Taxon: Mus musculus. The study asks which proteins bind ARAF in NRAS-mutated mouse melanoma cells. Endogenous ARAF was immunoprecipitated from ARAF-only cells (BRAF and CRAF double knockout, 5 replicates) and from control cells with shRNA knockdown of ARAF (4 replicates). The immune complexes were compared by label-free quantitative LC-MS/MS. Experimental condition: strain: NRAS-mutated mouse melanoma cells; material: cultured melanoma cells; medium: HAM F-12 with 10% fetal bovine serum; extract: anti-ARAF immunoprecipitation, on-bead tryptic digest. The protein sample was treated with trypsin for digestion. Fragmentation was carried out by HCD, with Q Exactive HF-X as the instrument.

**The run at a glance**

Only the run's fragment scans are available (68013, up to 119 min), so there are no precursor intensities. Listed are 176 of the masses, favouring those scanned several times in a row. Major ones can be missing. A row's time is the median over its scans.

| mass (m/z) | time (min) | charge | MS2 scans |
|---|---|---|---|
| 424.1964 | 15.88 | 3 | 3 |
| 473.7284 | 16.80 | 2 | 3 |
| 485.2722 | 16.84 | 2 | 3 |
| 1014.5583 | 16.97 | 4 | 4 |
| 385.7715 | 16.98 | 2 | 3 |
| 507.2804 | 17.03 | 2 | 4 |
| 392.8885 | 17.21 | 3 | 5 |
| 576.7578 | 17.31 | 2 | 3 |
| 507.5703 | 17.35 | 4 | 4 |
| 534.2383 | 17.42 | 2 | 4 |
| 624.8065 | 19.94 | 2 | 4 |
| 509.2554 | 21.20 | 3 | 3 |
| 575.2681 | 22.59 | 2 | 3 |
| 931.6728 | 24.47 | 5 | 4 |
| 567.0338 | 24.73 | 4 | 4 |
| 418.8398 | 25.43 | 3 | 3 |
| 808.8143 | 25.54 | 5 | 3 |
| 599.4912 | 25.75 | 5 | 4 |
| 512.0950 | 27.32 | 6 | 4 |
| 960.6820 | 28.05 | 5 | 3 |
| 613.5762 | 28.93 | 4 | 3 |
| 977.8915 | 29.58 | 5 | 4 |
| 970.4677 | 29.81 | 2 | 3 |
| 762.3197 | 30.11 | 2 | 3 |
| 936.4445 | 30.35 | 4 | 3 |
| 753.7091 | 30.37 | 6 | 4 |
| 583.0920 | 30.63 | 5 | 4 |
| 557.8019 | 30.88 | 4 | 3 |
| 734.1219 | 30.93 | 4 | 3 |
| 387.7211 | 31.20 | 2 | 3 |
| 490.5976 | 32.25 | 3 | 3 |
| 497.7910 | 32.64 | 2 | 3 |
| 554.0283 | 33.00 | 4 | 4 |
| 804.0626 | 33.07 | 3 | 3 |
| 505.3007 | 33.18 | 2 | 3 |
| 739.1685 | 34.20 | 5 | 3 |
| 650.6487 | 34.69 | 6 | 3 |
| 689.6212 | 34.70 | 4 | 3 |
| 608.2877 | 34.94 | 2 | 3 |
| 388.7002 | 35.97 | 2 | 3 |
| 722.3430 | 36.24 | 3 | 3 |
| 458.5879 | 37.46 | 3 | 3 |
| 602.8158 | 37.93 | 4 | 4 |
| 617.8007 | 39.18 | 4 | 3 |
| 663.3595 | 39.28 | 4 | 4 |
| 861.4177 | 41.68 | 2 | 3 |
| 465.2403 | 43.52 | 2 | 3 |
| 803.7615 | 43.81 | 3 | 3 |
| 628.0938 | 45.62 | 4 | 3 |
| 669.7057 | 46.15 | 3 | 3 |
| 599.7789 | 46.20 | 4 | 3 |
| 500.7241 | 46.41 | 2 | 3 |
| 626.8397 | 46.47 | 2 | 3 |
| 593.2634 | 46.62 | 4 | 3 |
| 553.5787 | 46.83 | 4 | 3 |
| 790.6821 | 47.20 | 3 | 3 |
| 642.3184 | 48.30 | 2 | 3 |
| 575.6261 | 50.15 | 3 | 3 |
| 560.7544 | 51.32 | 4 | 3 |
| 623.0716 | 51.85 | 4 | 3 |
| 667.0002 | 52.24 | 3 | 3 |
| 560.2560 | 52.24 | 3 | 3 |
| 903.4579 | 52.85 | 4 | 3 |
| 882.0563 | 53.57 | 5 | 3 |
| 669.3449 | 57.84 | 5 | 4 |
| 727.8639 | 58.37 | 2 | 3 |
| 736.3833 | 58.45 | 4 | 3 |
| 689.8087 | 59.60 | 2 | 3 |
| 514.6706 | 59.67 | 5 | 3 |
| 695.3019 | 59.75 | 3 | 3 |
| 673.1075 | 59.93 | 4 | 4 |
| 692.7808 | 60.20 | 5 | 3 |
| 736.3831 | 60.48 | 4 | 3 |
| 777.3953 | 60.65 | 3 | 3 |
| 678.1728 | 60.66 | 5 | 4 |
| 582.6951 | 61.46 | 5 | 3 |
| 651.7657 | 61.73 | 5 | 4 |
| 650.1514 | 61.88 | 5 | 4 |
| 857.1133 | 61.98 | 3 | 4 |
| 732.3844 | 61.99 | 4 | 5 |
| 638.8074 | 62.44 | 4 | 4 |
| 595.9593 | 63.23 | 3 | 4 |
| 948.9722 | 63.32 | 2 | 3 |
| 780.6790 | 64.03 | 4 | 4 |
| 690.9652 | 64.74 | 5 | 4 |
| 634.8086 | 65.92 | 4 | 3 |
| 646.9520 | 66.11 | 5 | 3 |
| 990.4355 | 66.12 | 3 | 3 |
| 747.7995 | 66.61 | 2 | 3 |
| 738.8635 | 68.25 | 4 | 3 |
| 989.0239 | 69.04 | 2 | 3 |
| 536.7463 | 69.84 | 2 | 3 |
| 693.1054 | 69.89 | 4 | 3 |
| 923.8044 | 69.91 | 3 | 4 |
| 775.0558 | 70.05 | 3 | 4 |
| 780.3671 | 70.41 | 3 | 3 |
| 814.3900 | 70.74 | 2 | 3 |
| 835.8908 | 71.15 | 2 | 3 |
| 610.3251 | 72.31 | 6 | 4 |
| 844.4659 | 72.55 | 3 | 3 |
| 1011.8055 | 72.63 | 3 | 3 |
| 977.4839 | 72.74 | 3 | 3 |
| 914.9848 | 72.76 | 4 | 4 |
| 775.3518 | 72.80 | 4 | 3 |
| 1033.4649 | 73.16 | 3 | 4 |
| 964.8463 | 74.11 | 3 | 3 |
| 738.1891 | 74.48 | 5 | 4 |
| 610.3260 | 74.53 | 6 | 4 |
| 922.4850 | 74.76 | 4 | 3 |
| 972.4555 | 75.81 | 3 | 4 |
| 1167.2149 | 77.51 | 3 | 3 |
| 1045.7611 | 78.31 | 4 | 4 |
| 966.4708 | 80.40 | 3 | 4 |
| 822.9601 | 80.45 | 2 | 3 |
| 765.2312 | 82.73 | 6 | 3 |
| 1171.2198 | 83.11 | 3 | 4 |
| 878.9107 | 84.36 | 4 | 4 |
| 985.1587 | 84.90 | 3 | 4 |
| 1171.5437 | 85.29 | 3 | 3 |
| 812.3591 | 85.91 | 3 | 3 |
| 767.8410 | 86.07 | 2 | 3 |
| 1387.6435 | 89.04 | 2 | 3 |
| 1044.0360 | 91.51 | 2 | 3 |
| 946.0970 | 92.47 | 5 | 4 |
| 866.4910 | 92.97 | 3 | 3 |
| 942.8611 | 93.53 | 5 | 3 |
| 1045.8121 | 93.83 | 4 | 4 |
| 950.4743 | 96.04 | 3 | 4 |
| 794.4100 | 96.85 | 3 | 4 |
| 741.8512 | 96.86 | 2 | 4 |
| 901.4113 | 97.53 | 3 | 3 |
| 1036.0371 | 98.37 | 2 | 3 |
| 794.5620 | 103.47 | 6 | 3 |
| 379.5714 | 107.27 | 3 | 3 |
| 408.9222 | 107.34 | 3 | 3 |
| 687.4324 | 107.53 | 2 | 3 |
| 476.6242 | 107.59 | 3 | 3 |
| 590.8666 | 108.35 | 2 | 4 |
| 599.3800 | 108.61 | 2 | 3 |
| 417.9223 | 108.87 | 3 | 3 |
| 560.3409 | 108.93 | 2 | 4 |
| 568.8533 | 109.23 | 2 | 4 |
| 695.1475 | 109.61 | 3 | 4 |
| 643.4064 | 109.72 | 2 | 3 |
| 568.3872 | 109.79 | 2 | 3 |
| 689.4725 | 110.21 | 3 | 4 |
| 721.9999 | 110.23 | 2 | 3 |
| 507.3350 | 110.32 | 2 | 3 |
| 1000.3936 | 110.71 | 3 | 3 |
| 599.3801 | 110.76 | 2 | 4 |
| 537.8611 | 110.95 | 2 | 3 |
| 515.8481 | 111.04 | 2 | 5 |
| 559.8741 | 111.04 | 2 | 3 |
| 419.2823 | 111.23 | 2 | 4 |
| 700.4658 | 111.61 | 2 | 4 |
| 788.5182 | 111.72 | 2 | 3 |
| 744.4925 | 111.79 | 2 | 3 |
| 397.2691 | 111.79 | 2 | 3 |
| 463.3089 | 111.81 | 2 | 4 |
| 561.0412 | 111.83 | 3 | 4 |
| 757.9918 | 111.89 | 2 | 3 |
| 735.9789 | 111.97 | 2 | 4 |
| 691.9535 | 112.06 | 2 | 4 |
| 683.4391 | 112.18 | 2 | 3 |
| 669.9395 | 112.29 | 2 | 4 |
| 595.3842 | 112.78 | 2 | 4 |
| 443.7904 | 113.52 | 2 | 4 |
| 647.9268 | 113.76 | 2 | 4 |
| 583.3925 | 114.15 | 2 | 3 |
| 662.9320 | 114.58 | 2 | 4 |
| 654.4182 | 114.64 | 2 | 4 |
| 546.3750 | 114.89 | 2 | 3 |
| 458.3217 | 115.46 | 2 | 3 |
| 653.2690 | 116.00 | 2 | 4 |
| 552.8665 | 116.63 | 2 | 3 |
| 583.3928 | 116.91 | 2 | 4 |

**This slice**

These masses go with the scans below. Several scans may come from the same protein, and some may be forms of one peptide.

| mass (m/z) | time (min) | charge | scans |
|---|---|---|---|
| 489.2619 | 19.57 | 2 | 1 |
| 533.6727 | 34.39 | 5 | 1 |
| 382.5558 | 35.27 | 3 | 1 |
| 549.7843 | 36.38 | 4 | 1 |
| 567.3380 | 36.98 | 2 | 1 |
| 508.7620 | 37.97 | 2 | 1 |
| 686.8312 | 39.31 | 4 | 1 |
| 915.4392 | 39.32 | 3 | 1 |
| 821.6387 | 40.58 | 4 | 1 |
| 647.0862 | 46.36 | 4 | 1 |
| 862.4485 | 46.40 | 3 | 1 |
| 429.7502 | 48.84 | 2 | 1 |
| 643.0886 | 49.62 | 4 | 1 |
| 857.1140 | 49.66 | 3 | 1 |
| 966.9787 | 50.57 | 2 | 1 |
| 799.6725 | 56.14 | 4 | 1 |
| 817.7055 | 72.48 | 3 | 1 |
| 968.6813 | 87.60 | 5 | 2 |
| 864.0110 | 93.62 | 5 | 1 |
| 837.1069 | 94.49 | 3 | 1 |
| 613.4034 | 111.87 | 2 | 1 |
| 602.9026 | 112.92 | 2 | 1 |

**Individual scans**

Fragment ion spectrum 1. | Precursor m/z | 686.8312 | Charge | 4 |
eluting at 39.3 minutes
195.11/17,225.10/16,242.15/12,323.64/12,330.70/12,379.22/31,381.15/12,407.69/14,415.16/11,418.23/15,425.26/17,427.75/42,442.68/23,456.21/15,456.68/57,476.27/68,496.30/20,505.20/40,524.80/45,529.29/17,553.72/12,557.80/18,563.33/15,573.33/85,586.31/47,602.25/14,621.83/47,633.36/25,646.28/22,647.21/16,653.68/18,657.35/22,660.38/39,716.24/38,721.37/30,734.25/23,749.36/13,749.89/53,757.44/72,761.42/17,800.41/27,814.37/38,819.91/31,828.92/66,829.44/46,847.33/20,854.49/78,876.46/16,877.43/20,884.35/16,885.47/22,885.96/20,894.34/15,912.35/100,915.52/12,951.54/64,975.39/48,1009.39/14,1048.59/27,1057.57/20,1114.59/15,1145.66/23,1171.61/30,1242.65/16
Fragment assignments: 225.10 b2; 242.15 internal-LQ; 381.15 b4-H3PO4; 415.16 b8-H2O 2+; 425.26 y3; 496.30 y4; 529.29 y9 2+; 557.80 y10 2+; 586.31 y11 2+; 621.83 y12 2+; 633.36 y5; 657.35 y13 2+; 716.24 b7-H2O; 721.37 y15 2+; 734.25 b7; 749.36 b8-H3PO4; 749.89 y16 2+; 761.42 y6; 800.41 y17 2+; 819.91 y18-H2O 2+; 828.92 y18 2+; 847.33 b8; 876.46 y19-H2O 2+; 975.39 b9; 1057.57 y9; 1114.59 y10; 1171.61 y11; 1242.65 y12
Matches:
- SHSS[+79.9663]PASLQLGTGAGAAGGPAQQHAHLR (confidence 75%)
- SHS[+79.9663]SPASLQLGTGAGAAGGPAQQHAHLR (confidence 25%)

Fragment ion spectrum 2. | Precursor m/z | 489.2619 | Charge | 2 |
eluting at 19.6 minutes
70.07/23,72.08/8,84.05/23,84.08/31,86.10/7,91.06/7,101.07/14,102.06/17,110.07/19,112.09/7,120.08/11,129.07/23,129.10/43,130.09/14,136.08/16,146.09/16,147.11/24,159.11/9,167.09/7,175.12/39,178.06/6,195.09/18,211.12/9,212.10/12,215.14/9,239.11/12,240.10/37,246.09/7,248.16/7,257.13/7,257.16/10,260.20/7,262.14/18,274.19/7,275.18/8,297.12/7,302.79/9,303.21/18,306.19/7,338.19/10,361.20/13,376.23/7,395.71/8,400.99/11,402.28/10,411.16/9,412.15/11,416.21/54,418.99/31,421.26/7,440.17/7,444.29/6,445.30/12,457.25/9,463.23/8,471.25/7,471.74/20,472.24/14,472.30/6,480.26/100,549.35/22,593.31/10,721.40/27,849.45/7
Fragment assignments: 72.08 Imm-V; 84.05 Imm-Q-NH3; 84.08 Imm-K-NH3; 101.07 a1; 112.09 Imm-R-NH3; 120.08 Imm-F; 129.10 y1-H2O; 130.09 y1-NH3; 147.11 y1; 239.11 b2-H2O; 240.10 b2-NH3; 257.13 b2; 275.18 y4 2+; 297.12 b3-NH3; 303.21 y2; 361.20 y6 2+; 402.28 y3; 411.16 b4-H2O; 412.15 b4-NH3; 416.21 b7 2+; 480.26 p-H2O 2+; 549.35 y4; 721.40 y6; 849.45 y7
Matches:
- QQGDFVRK (confidence 99%)

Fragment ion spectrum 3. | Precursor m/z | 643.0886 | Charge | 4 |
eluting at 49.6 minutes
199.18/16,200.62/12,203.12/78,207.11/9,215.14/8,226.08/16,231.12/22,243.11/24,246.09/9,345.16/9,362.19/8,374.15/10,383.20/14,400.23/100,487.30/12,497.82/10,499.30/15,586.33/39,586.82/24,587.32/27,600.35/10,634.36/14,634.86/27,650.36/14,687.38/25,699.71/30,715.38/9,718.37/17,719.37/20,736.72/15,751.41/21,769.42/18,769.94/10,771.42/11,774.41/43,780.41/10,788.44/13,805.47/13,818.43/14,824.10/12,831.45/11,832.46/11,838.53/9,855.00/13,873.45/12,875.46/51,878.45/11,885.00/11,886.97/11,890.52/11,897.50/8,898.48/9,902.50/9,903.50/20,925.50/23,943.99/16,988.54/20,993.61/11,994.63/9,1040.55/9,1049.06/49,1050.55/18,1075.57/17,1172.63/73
Fragment assignments: 200.62 y3 2+; 203.12 a2; 215.14 internal-IT; 231.12 b2; 243.11 internal-NQ; 246.09 internal-MN; 345.16 b3; 374.15 internal-MNQ; 383.20 y3-NH3; 400.23 y3; 499.30 y4; 586.33 y5; 586.82 y11 2+; 687.38 y6; 699.71 y19 3+; 774.41 y7; 780.41 y21 3+; 818.43 y15 2+; 824.10 y22 3+; 875.46 y8; 878.45 y16-NH3 2+; 886.97 y16 2+; 943.99 y17 2+; 988.54 y9; 1040.55 y19-NH3 2+; 1049.06 y19 2+; 1075.57 y10; 1172.63 y11
Matches:
- VMNQPLNHVNLHPSITSTSVPQR (confidence 99%)

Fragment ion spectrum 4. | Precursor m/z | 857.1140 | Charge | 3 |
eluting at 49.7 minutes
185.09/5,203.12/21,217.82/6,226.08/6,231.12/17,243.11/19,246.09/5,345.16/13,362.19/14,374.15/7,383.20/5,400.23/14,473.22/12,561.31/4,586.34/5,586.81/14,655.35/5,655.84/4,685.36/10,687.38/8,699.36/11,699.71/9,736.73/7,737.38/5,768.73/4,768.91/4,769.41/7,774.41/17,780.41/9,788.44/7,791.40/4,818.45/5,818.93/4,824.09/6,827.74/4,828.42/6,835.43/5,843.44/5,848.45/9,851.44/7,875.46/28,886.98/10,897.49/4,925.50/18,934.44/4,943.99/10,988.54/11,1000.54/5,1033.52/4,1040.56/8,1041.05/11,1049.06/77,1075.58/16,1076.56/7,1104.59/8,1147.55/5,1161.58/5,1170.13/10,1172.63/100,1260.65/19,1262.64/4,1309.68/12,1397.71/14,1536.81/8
The same neutral mass as scan 3, in a different charge state and at about the same time. Recurring here: scan 3's y11, y11 2+, y15 2+, y16 2+, y17 2+, y19 2+, y21 3+ and y22 3+.
Fragment assignments: 185.09 internal-PS; 203.12 a2; 231.12 b2; 243.11 internal-NQ; 246.09 internal-MN; 345.16 b3; 374.15 internal-MNQ; 383.20 y3-NH3; 400.23 y3; 473.22 b4; 586.34 y5; 586.81 y11 2+; 655.35 y12 2+; 687.38 y6; 699.36 b12 2+; 768.91 y14 2+; 769.41 y14 2+ 13C; 774.41 y7; 780.41 y21 3+; 791.40 b14 2+; 818.45 y15 2+; 824.09 y22 3+; 851.44 p-NH3 3+; 875.46 y8; 886.98 y16 2+; 943.99 y17 2+; 988.54 y9; 1000.54 y18 2+; 1033.52 b9; 1040.56 y19-NH3 2+; 1049.06 y19 2+; 1075.58 y10; 1076.56 b20-H2O 2+; 1104.59 y20-NH3 2+; 1147.55 b10; 1170.13 y21 2+; 1172.63 y11; 1260.65 b11; 1309.68 y12; 1397.71 b12; 1536.81 y14
Matches:
- VMNQPLNHVNLHPSITSTSVPQR (confidence 99%)

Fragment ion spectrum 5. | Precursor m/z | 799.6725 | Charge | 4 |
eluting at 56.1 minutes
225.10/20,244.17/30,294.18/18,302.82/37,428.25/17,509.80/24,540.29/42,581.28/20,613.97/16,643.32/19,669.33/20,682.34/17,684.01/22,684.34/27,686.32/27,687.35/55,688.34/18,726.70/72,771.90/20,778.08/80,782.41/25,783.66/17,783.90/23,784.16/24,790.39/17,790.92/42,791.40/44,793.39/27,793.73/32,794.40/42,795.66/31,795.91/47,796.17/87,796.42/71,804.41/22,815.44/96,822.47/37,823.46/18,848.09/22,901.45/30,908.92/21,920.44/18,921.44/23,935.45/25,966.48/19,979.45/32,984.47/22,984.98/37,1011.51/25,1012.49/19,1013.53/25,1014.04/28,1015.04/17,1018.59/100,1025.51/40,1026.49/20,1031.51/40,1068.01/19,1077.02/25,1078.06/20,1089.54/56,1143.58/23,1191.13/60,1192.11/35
Fragment assignments: 294.18 y2; 428.25 internal-TTKP; 509.80 y9 2+; 613.97 b17 3+; 669.33 b7-H2O; 684.01 b19 3+; 687.35 b7; 726.70 b20 3+; 815.44 b8; 822.47 y7; 901.45 b25 3+; 920.44 b17 2+; 1018.59 y9; 1025.51 b19 2+; 1078.06 y19 2+; 1089.54 b20 2+; 1191.13 y21 2+
Matches:
- AGR[+14.0157]GETTKPEEGTERPEPIQPVTLNLSFK (confidence 35%)
- anything else (confidence 65%)

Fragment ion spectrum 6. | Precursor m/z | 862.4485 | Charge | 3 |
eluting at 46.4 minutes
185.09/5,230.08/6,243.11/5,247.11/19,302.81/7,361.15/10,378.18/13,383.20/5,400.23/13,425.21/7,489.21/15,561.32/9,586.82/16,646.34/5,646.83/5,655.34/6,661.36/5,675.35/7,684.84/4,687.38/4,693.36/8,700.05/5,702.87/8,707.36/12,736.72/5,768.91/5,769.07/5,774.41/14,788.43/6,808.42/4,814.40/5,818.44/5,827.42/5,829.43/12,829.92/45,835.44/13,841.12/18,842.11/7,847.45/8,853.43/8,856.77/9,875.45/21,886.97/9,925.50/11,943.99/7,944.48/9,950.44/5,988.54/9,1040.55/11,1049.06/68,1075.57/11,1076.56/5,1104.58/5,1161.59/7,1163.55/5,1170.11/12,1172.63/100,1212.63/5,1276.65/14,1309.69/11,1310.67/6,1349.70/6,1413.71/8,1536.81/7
Compared with scan 3, the neutral mass is about 16.00 Da heavier. The peaks in common include scan 3's y9, y10, y11, y11 2+, y15 2+, y16 2+, y17 2+ and y19 2+. Moved by the same mass: that scan's b2 to 247.11, b3 to 361.15.
Fragment assignments: 185.09 internal-PS; 243.11 internal-NQ; 247.11 b2; 361.15 b3; 383.20 y3-NH3; 400.23 y3; 425.21 b4-CH4SO; 489.21 b4; 561.32 internal-PLNHV; 586.82 y11 2+; 646.34 y12-H2O 2+; 646.83 y12-NH3 2+; 655.34 y12 2+; 675.35 internal-PLNHVN; 687.38 y6; 702.87 y13-H2O 2+; 707.36 b12 2+; 768.91 y14 2+; 774.41 y7; 818.44 y15 2+; 841.12 p-CH4SO 3+; 856.77 p-NH3 3+; 875.45 y8; 886.97 y16 2+; 943.99 y17 2+; 950.44 b8; 988.54 y9; 1040.55 y19-NH3 2+; 1049.06 y19 2+; 1075.57 y10; 1104.58 y20-NH3 2+; 1161.59 y21-NH3 2+; 1163.55 b10; 1170.11 y21 2+; 1172.63 y11; 1276.65 b11; 1309.69 y12; 1349.70 b12-CH4SO; 1413.71 b12; 1536.81 y14
Matches:
- VM[+15.9949]NQPLNHVNLHPSITSTSVPQR (confidence 99%)

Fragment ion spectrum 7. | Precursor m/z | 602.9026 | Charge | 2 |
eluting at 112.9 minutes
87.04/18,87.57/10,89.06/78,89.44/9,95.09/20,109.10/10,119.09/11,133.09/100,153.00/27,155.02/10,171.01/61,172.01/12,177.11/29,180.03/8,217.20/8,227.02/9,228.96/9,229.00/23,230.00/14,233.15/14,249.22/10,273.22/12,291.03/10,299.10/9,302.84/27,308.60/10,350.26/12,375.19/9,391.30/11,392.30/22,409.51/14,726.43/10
Fragment assignments: no ion series assigned
Matches: unassigned

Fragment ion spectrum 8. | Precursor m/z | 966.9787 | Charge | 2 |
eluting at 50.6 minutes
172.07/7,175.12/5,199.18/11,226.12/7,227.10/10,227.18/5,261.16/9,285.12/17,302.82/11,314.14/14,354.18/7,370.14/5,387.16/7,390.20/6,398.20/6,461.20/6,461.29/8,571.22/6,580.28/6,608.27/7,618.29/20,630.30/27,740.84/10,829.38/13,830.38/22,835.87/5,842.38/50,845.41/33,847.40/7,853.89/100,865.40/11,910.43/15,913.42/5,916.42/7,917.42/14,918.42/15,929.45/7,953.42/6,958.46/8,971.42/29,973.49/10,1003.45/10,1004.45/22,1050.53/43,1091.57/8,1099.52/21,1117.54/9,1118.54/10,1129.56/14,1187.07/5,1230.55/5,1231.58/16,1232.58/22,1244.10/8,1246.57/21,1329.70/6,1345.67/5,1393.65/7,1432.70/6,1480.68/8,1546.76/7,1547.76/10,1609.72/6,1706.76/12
Fragment assignments: 175.12 y1; 199.18 a2; 227.10 internal-PE; 227.18 b2; 314.14 internal-PES; 461.20 internal-PESF; 608.27 internal-PESFF; 630.30 y6; 740.84 y13 2+; 842.38 y8; 853.89 y15 2+; 910.43 y16 2+; 953.42 y9-H2O; 958.46 p-NH3 2+; 971.42 y9; 1091.57 b9; 1099.52 y10; 1246.57 y11; 1393.65 y12; 1480.68 y13; 1609.72 y14; 1706.76 y15
Matches:
- ILPESFFKEPDSGSHSR (confidence 99%)
Probable co-eluting peptide: NGNTNSLNLSSPNPMENK [z=2] - 172.07 b2; 261.16 y2; 387.16 b4; 390.20 y3; 618.29 y5; 829.38 y7; 916.42 y8; 1003.45 y9

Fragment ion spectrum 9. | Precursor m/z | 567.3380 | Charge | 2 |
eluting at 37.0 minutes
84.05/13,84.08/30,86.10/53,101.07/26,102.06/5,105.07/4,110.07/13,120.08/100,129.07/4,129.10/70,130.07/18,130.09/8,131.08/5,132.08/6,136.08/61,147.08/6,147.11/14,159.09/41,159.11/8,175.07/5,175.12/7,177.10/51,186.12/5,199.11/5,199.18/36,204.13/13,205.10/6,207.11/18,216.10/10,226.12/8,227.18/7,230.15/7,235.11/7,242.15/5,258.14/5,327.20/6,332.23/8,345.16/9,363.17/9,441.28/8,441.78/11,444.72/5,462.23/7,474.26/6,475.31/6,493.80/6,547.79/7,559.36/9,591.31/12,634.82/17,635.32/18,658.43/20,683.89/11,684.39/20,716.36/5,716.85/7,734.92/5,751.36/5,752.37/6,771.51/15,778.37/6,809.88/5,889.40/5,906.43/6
Fragment assignments: 84.05 Imm-Q-NH3; 84.08 Imm-K-NH3; 86.10 Imm-L/I; 101.07 Imm-Q; 120.08 Imm-F; 129.10 y1-H2O; 130.09 y1-NH3; 147.11 y1; 186.12 y2-H2O; 204.13 y2; 207.11 a2; 235.11 b2; 327.20 internal-IVN; 332.23 y3; 345.16 b3-H2O; 363.17 b3; 441.78 y8-NH3 2+; 493.80 y9 2+; 658.43 y6; 771.51 y7
Matches:
- FSQIVNLKGK (confidence 99%)

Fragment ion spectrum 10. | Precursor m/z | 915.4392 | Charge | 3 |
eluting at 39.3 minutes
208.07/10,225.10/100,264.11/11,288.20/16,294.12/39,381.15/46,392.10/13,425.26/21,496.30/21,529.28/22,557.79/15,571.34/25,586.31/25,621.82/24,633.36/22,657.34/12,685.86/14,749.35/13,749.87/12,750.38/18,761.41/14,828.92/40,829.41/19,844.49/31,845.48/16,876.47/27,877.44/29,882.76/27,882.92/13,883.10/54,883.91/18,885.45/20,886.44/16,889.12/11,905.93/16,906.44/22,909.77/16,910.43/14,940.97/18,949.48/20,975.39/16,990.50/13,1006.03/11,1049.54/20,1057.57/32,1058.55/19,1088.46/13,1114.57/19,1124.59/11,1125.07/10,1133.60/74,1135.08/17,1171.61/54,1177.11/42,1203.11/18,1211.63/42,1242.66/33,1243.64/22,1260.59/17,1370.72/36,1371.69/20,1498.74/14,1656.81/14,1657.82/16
Fragment assignments: 225.10 b2; 288.20 y2; 294.12 b3-H3PO4; 381.15 b4-H3PO4; 392.10 b3; 425.26 y3; 496.30 y4; 529.28 y9 2+; 557.79 y10 2+; 586.31 y11 2+; 621.82 y12 2+; 633.36 y5; 657.34 y13 2+; 685.86 y14 2+; 749.35 b8-H3PO4; 749.87 y16 2+; 750.38 y16 2+ 13C; 761.41 y6; 828.92 y18 2+; 876.47 y19-H2O 2+; 883.91 b20-H2O 2+; 885.45 y19 2+; 909.77 p-NH3 3+; 940.97 y20-NH3 2+; 949.48 y20 2+; 975.39 b9; 990.50 b10-H3PO4; 1006.03 y21 2+; 1049.54 y22 2+; 1057.57 y9; 1088.46 b10; 1114.57 y10; 1124.59 y24-H2O 2+; 1125.07 y24-NH3 2+; 1133.60 y24 2+; 1171.61 y11; 1177.11 y25 2+; 1211.63 y26-H3PO4 2+; 1242.66 y12; 1260.59 y26 2+; 1370.72 y14; 1498.74 y16; 1656.81 y18; 1657.82 y18 13C
Matches:
- SHS[+79.9663]SPASLQLGTGAGAAGGPAQQHAHLR (confidence 55%)
- SHSS[+79.9663]PASLQLGTGAGAAGGPAQQHAHLR (confidence 40%)

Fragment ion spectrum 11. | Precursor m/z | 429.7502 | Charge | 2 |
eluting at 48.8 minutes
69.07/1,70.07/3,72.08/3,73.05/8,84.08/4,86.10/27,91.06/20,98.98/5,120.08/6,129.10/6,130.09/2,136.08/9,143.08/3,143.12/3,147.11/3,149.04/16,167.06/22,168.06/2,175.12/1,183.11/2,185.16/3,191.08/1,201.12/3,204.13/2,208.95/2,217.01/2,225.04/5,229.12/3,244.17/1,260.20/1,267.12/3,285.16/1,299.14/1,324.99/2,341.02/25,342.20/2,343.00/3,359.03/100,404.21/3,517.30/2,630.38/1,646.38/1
Fragment assignments: 84.08 Imm-K-NH3; 86.10 Imm-L/I; 129.10 y1-H2O; 130.09 y1-NH3; 147.11 y1; 201.12 a2; 204.13 y2; 229.12 b2; 342.20 b3; 404.21 y4; 517.30 y5; 630.38 y6
Matches:
- IDLLAEGK (confidence 99%)

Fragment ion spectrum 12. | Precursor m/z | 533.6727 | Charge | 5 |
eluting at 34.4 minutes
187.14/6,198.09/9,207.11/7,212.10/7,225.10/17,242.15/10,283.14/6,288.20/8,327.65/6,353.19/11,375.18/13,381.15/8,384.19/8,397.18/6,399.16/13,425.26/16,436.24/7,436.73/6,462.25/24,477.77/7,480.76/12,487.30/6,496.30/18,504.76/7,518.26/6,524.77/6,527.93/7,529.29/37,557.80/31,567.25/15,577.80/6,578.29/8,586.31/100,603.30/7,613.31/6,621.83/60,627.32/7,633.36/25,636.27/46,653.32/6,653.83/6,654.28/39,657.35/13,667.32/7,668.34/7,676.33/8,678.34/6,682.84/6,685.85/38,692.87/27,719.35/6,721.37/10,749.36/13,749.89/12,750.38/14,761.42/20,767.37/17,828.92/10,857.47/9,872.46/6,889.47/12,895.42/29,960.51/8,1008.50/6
Fragment assignments: 212.10 internal-GGP; 225.10 b2; 242.15 internal-LQ; 283.14 internal-AGGP; 288.20 y2; 327.65 b7 2+; 353.19 y9 3+; 375.18 b8-H2O 2+; 381.15 b4-H2O; 384.19 b8 2+; 399.16 b4; 425.26 y3; 436.73 y7-NH3 2+; 480.76 y8 2+; 496.30 y4; 504.76 b10 2+; 529.29 y9 2+; 557.80 y10 2+; 567.25 b6; 577.80 y11-NH3 2+; 586.31 y11 2+; 603.30 b13-H2O 2+; 613.31 y12-NH3 2+; 621.83 y12 2+; 633.36 y5; 636.27 b7-H2O; 654.28 b7; 657.35 y13 2+; 667.32 b15-H2O 2+; 676.33 b15 2+; 685.85 y14 2+; 721.37 y15 2+; 749.36 b8-H2O; 749.89 y16 2+; 761.42 y6; 767.37 b8; 828.92 y18 2+; 889.47 y7; 895.42 b9; 960.51 y8; 1008.50 b10
Matches:
- SHSSPASLQLGTGAGAAGGPAQQHAHLR (confidence 99%)

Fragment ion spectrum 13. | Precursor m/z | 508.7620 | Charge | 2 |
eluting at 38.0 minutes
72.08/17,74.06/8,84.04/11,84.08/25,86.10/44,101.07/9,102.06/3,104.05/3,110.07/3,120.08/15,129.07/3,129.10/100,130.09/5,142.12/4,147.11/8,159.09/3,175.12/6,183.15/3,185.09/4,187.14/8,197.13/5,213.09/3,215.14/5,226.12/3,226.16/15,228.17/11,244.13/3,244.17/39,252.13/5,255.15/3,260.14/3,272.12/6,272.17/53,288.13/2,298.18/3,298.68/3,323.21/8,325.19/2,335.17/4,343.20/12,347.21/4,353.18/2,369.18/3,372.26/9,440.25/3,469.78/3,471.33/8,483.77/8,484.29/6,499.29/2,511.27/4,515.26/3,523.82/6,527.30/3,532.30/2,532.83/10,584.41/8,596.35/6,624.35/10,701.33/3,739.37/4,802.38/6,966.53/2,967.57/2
Fragment assignments: 74.06 Imm-T; 84.04 Imm-Q-NH3; 86.10 Imm-L/I; 101.07 Imm-Q; 159.09 Imm-W; 175.12 y1; 187.14 a2; 197.13 b2-H2O; 215.14 b2; 255.15 y2-NH3; 272.17 y2; 298.18 b3-H2O; 515.26 y4; 701.33 y5; 802.38 y6
Matches:
- ITTWQDPR (confidence 98%)
Probable co-eluting peptide: VKDPPKGMIPPGTQLVKPK [z=4] - 147.11 y1; 228.17 b2; 244.17 y2; 343.20 b3; 372.26 y3; 440.25 b4; 471.33 y4; 584.41 y5

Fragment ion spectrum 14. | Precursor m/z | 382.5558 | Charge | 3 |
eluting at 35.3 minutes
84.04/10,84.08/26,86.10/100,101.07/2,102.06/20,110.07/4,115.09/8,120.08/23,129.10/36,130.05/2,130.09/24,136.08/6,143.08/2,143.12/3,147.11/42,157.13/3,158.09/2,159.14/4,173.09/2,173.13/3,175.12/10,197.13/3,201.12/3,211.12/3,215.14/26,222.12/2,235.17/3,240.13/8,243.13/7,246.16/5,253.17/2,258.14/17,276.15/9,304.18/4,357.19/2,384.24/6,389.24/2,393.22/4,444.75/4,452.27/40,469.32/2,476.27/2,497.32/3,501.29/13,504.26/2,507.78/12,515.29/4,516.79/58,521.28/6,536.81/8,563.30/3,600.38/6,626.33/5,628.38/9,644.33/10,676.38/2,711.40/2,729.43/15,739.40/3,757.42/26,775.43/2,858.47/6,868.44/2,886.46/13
Fragment assignments: 84.04 Imm-E-H2O; 84.08 Imm-K-NH3; 86.10 Imm-L/I; 102.06 Imm-E; 129.10 y1-H2O; 130.09 y1-NH3; 147.11 y1; 173.13 internal-LS-CO; 201.12 internal-LS; 215.14 a2; 243.13 b2; 258.14 y2-H2O; 276.15 y2; 357.19 internal-EAR; 389.24 y3; 452.27 y8 2+; 476.27 y4; 507.78 y9-H2O 2+; 516.79 y9 2+; 563.30 y5; 676.38 y6; 729.43 a7; 739.40 b7-H2O; 757.42 b7
Matches:
- LEARLSSLEK (confidence 99%)

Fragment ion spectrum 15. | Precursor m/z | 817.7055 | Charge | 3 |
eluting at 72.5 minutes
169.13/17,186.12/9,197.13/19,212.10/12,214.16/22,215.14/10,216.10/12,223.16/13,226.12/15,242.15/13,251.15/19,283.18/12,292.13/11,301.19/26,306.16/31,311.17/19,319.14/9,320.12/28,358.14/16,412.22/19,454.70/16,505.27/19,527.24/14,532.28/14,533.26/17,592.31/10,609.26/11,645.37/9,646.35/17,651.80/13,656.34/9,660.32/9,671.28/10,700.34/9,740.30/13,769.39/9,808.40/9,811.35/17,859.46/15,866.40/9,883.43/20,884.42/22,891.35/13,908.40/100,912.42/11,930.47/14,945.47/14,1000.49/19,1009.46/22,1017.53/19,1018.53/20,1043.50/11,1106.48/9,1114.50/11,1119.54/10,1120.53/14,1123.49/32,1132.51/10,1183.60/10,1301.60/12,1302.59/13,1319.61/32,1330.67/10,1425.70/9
Fragment assignments: 169.13 internal-PV-CO; 197.13 internal-PV; 214.16 a2; 216.10 internal-NT; 242.15 b2; 306.16 y2; 311.17 internal-PVN; 358.14 internal-PME; 412.22 internal-PVNT; 454.70 y8 2+; 609.26 y5; 651.80 y12-NH3 2+; 660.32 y12 2+; 700.34 b6; 740.30 y6; 811.35 y7; 891.35 y8-NH3; 908.40 y8; 912.42 b8-H2O; 1009.46 y9; 1106.48 y10-NH3; 1114.50 b10-H2O; 1123.49 y10; 1132.51 b10; 1301.60 y12-H2O; 1302.59 y12-NH3; 1319.61 y12
Matches:
- QLPMETETMAPVNTPAMSTDMR (confidence 90%)

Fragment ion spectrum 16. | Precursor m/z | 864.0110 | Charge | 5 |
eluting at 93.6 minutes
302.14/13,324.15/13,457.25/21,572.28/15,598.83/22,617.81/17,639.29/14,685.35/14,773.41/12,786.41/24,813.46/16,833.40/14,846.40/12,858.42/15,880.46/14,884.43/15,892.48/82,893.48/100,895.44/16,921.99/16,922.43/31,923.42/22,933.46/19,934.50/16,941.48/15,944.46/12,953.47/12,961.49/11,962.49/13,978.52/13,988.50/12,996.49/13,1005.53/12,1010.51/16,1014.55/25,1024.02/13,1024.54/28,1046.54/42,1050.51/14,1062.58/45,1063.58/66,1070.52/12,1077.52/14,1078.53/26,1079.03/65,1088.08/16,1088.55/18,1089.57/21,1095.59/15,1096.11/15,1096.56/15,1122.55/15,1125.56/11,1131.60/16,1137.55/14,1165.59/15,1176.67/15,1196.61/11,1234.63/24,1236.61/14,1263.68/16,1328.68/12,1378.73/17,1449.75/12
Fragment assignments: no ion series assigned
Matches: unidentified

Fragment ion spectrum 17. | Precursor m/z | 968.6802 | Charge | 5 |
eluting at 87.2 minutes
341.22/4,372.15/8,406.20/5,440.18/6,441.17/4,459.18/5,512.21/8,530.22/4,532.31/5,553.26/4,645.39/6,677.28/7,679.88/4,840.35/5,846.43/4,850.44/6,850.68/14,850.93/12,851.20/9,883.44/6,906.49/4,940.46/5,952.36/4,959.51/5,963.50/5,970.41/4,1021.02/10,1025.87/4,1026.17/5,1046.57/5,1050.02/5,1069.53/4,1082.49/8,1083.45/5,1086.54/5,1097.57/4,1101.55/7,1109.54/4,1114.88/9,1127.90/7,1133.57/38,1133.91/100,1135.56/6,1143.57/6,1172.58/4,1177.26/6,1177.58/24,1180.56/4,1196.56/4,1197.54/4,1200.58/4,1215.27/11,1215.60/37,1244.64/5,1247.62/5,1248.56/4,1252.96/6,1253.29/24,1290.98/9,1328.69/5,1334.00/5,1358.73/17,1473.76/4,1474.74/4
Fragment assignments: no ion series assigned
Matches: no confident match

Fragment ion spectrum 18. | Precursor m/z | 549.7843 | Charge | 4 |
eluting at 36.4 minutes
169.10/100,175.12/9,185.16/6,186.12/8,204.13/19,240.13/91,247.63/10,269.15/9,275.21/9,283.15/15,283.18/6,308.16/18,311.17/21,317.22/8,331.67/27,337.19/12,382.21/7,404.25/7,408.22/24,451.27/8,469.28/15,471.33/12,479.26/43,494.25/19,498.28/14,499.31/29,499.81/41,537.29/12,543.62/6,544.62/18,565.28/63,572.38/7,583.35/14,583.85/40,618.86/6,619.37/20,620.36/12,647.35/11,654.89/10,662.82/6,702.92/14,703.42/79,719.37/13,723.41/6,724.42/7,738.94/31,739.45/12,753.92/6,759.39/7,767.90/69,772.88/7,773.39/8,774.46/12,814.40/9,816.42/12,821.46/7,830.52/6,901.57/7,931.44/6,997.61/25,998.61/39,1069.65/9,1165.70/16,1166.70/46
Fragment assignments: 186.12 y2-H2O; 204.13 y2; 247.63 b4 2+; 283.15 b5 2+; 317.22 y3; 331.67 b6 2+; 404.25 y4; 494.25 b4; 537.29 a5; 544.62 y15 3+; 565.28 b5; 719.37 y13 2+; 759.39 b7; 767.90 y14 2+; 772.88 b14 2+; 814.40 b15-H2O 2+; 816.42 y15 2+; 931.44 b17-H2O 2+
Matches:
- HRAEAPPLQREDSGTFSLGK (confidence 90%)

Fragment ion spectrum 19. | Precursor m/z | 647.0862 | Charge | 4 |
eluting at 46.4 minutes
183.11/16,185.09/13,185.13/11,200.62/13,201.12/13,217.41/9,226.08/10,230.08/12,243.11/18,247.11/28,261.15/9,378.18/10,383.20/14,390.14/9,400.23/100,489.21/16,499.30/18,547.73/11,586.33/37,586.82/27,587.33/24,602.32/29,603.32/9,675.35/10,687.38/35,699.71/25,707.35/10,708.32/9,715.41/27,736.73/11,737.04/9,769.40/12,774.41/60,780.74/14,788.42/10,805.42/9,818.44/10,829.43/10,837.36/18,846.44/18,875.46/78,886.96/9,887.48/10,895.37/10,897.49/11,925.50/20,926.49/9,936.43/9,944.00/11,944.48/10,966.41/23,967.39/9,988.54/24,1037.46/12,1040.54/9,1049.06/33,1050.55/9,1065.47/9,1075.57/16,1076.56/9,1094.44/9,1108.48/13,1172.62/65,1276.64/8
The same neutral mass as scan 6, at another charge and at about the same time. The peaks in common include that scan's y9, y10, y11, y11 2+, y15 2+, y16 2+, y17 2+ and y19 2+.
Fragment assignments: 183.11 b2-CH4SO; 185.09 internal-PS; 200.62 y3 2+; 201.12 internal-SI; 243.11 internal-NQ; 247.11 b2; 383.20 y3-NH3; 390.14 internal-M[+15.9949]NQ; 400.23 y3; 489.21 b4; 499.30 y4; 586.33 y5; 586.82 y11 2+; 687.38 y6; 699.71 y19 3+; 707.35 b12 2+; 774.41 y7; 818.44 y15 2+; 829.43 y22 3+; 875.46 y8; 886.96 y16 2+; 944.00 y17 2+; 988.54 y9; 1040.54 y19-NH3 2+; 1049.06 y19 2+; 1075.57 y10; 1172.62 y11; 1276.64 b11
Matches:
- VM[+15.9949]NQPLNHVNLHPSITSTSVPQR (confidence 99%)

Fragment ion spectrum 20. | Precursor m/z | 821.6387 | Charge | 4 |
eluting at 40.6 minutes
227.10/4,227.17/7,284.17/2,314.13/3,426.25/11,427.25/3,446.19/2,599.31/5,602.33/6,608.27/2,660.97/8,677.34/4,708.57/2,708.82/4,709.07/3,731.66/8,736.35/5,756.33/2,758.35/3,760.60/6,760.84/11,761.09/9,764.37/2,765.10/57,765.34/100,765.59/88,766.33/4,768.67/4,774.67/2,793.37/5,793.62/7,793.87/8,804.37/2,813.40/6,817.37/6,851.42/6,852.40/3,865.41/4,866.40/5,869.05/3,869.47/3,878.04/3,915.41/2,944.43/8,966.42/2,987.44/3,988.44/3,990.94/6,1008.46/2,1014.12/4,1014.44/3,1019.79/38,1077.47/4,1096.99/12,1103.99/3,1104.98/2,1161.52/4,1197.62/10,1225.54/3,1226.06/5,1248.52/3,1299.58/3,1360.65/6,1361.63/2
Fragment assignments: 227.17 b2; 314.13 internal-PES; 426.25 y4; 608.27 internal-PESFF; 660.97 y20 3+; 677.34 y7; 731.66 y22 3+; 764.37 y8; 765.10 y29 4+; 774.67 y23 3+; 817.37 y24 3+; 851.42 y9; 866.40 y25 3+; 915.41 y26 3+; 944.43 y27 3+; 966.42 y10; 987.44 y28 3+; 990.94 y20 2+; 1019.79 y29 3+; 1096.99 y22 2+; 1161.52 y23 2+; 1225.54 y24 2+
Matches:
- ILPESFFKEPDSGSHSRQSSTDSSGGHPGPR (confidence 90%)

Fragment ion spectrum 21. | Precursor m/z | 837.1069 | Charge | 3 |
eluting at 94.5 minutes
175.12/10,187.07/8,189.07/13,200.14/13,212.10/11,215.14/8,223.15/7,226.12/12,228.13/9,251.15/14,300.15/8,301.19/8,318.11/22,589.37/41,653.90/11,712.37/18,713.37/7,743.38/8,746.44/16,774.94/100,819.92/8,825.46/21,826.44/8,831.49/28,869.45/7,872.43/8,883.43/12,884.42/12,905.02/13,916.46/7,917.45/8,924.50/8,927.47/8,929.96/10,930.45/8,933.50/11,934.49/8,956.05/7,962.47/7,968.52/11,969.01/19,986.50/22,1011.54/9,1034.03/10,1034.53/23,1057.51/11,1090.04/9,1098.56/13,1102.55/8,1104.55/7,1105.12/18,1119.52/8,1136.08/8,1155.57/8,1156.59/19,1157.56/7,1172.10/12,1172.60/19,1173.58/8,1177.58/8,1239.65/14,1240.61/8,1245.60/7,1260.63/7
Fragment assignments: 175.12 y1; 712.37 y6; 743.38 b7; 825.46 y7; 872.43 b8; 927.47 b18 2+; 968.52 y18 2+; 969.01 y18 2+ 13C; 1057.51 b10; 1156.59 b11; 1239.65 y11
Matches:
- MRLGDAVEQGVINNSVLGYFIGR as its M+1 isotope (confidence 90%)

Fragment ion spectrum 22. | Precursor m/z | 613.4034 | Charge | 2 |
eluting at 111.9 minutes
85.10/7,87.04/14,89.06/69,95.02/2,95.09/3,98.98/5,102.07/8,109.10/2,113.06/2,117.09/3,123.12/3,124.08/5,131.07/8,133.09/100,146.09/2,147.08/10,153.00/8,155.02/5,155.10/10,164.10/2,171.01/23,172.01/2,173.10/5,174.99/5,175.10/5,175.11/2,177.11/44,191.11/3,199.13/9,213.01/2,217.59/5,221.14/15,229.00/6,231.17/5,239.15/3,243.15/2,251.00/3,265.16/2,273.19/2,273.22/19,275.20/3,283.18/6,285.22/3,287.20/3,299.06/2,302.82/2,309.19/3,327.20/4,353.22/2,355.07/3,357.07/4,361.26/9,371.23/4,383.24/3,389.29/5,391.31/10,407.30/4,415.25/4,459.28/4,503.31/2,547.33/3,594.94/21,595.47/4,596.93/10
Fragment assignments: no ion series assigned
Matches: unidentified

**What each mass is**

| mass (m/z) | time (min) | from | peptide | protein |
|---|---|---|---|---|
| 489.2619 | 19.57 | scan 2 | QQGDFVRK | Gars1 |
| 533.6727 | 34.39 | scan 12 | SHSSPASLQLGTGAGAAGGPAQQHAHLR | Wwtr1 |
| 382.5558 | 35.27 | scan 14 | LEARLSSLEK | Eef1d |
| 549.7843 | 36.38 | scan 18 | HRAEAPPLQREDSGTFSLGK | Prkra |
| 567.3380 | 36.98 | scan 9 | FSQIVNLKGK | Cpsf2 |
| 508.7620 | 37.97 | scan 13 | ITTWQDPR | Wwtr1 |
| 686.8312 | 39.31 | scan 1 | SHSS[+79.9663]PASLQLGTGAGAAGGPAQQHAHLR (site uncertain) | Wwtr1 |
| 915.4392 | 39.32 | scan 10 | SHS[+79.9663]SPASLQLGTGAGAAGGPAQQHAHLR (site uncertain) | Wwtr1 |
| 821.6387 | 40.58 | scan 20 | ILPESFFKEPDSGSHSRQSSTDSSGGHPGPR | Wwtr1 |
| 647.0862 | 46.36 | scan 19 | VM[+15.9949]NQPLNHVNLHPSITSTSVPQR | Wwtr1 |
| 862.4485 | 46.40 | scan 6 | VM[+15.9949]NQPLNHVNLHPSITSTSVPQR | Wwtr1 |
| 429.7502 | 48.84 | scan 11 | IDLLAEGK | Eefsec |
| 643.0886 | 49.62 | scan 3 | VMNQPLNHVNLHPSITSTSVPQR | Wwtr1 |
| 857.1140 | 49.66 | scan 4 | VMNQPLNHVNLHPSITSTSVPQR | Wwtr1 |
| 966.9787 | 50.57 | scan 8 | ILPESFFKEPDSGSHSR | Wwtr1 |
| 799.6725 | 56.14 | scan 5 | AGR[+14.0157]GETTKPEEGTERPEPIQPVTLNLSFK (only a guess) | Eefsec, if the peptide is right |
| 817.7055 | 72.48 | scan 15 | QLPMETETMAPVNTPAMSTDMR | Wwtr1 |
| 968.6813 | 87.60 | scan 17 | unlabelled | - |
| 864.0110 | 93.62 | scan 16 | unlabelled | - |
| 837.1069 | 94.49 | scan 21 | MRLGDAVEQGVINNSVLGYFIGR as its M+1 isotope | Gars1 |
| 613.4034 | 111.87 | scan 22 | unlabelled | - |
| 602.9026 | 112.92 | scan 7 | unlabelled | - |

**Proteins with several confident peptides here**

- Scans 1, 3, 4, 6, 8, 10, 12, 13, 15, 19 and 20: 6 peptides of WW domain-containing transcription regulator protein 1 (Wwtr1, Q9EPK5). These scans cover residues 47-77, 87-114, 149-156, 158-180 and 263-284 of its 395 residues.
- Scans 2 and 21: 2 peptides of Glycine--tRNA ligase (Gars1, Q9CZD3). These scans cover residues 63-70 and 380-402 of its 729 residues.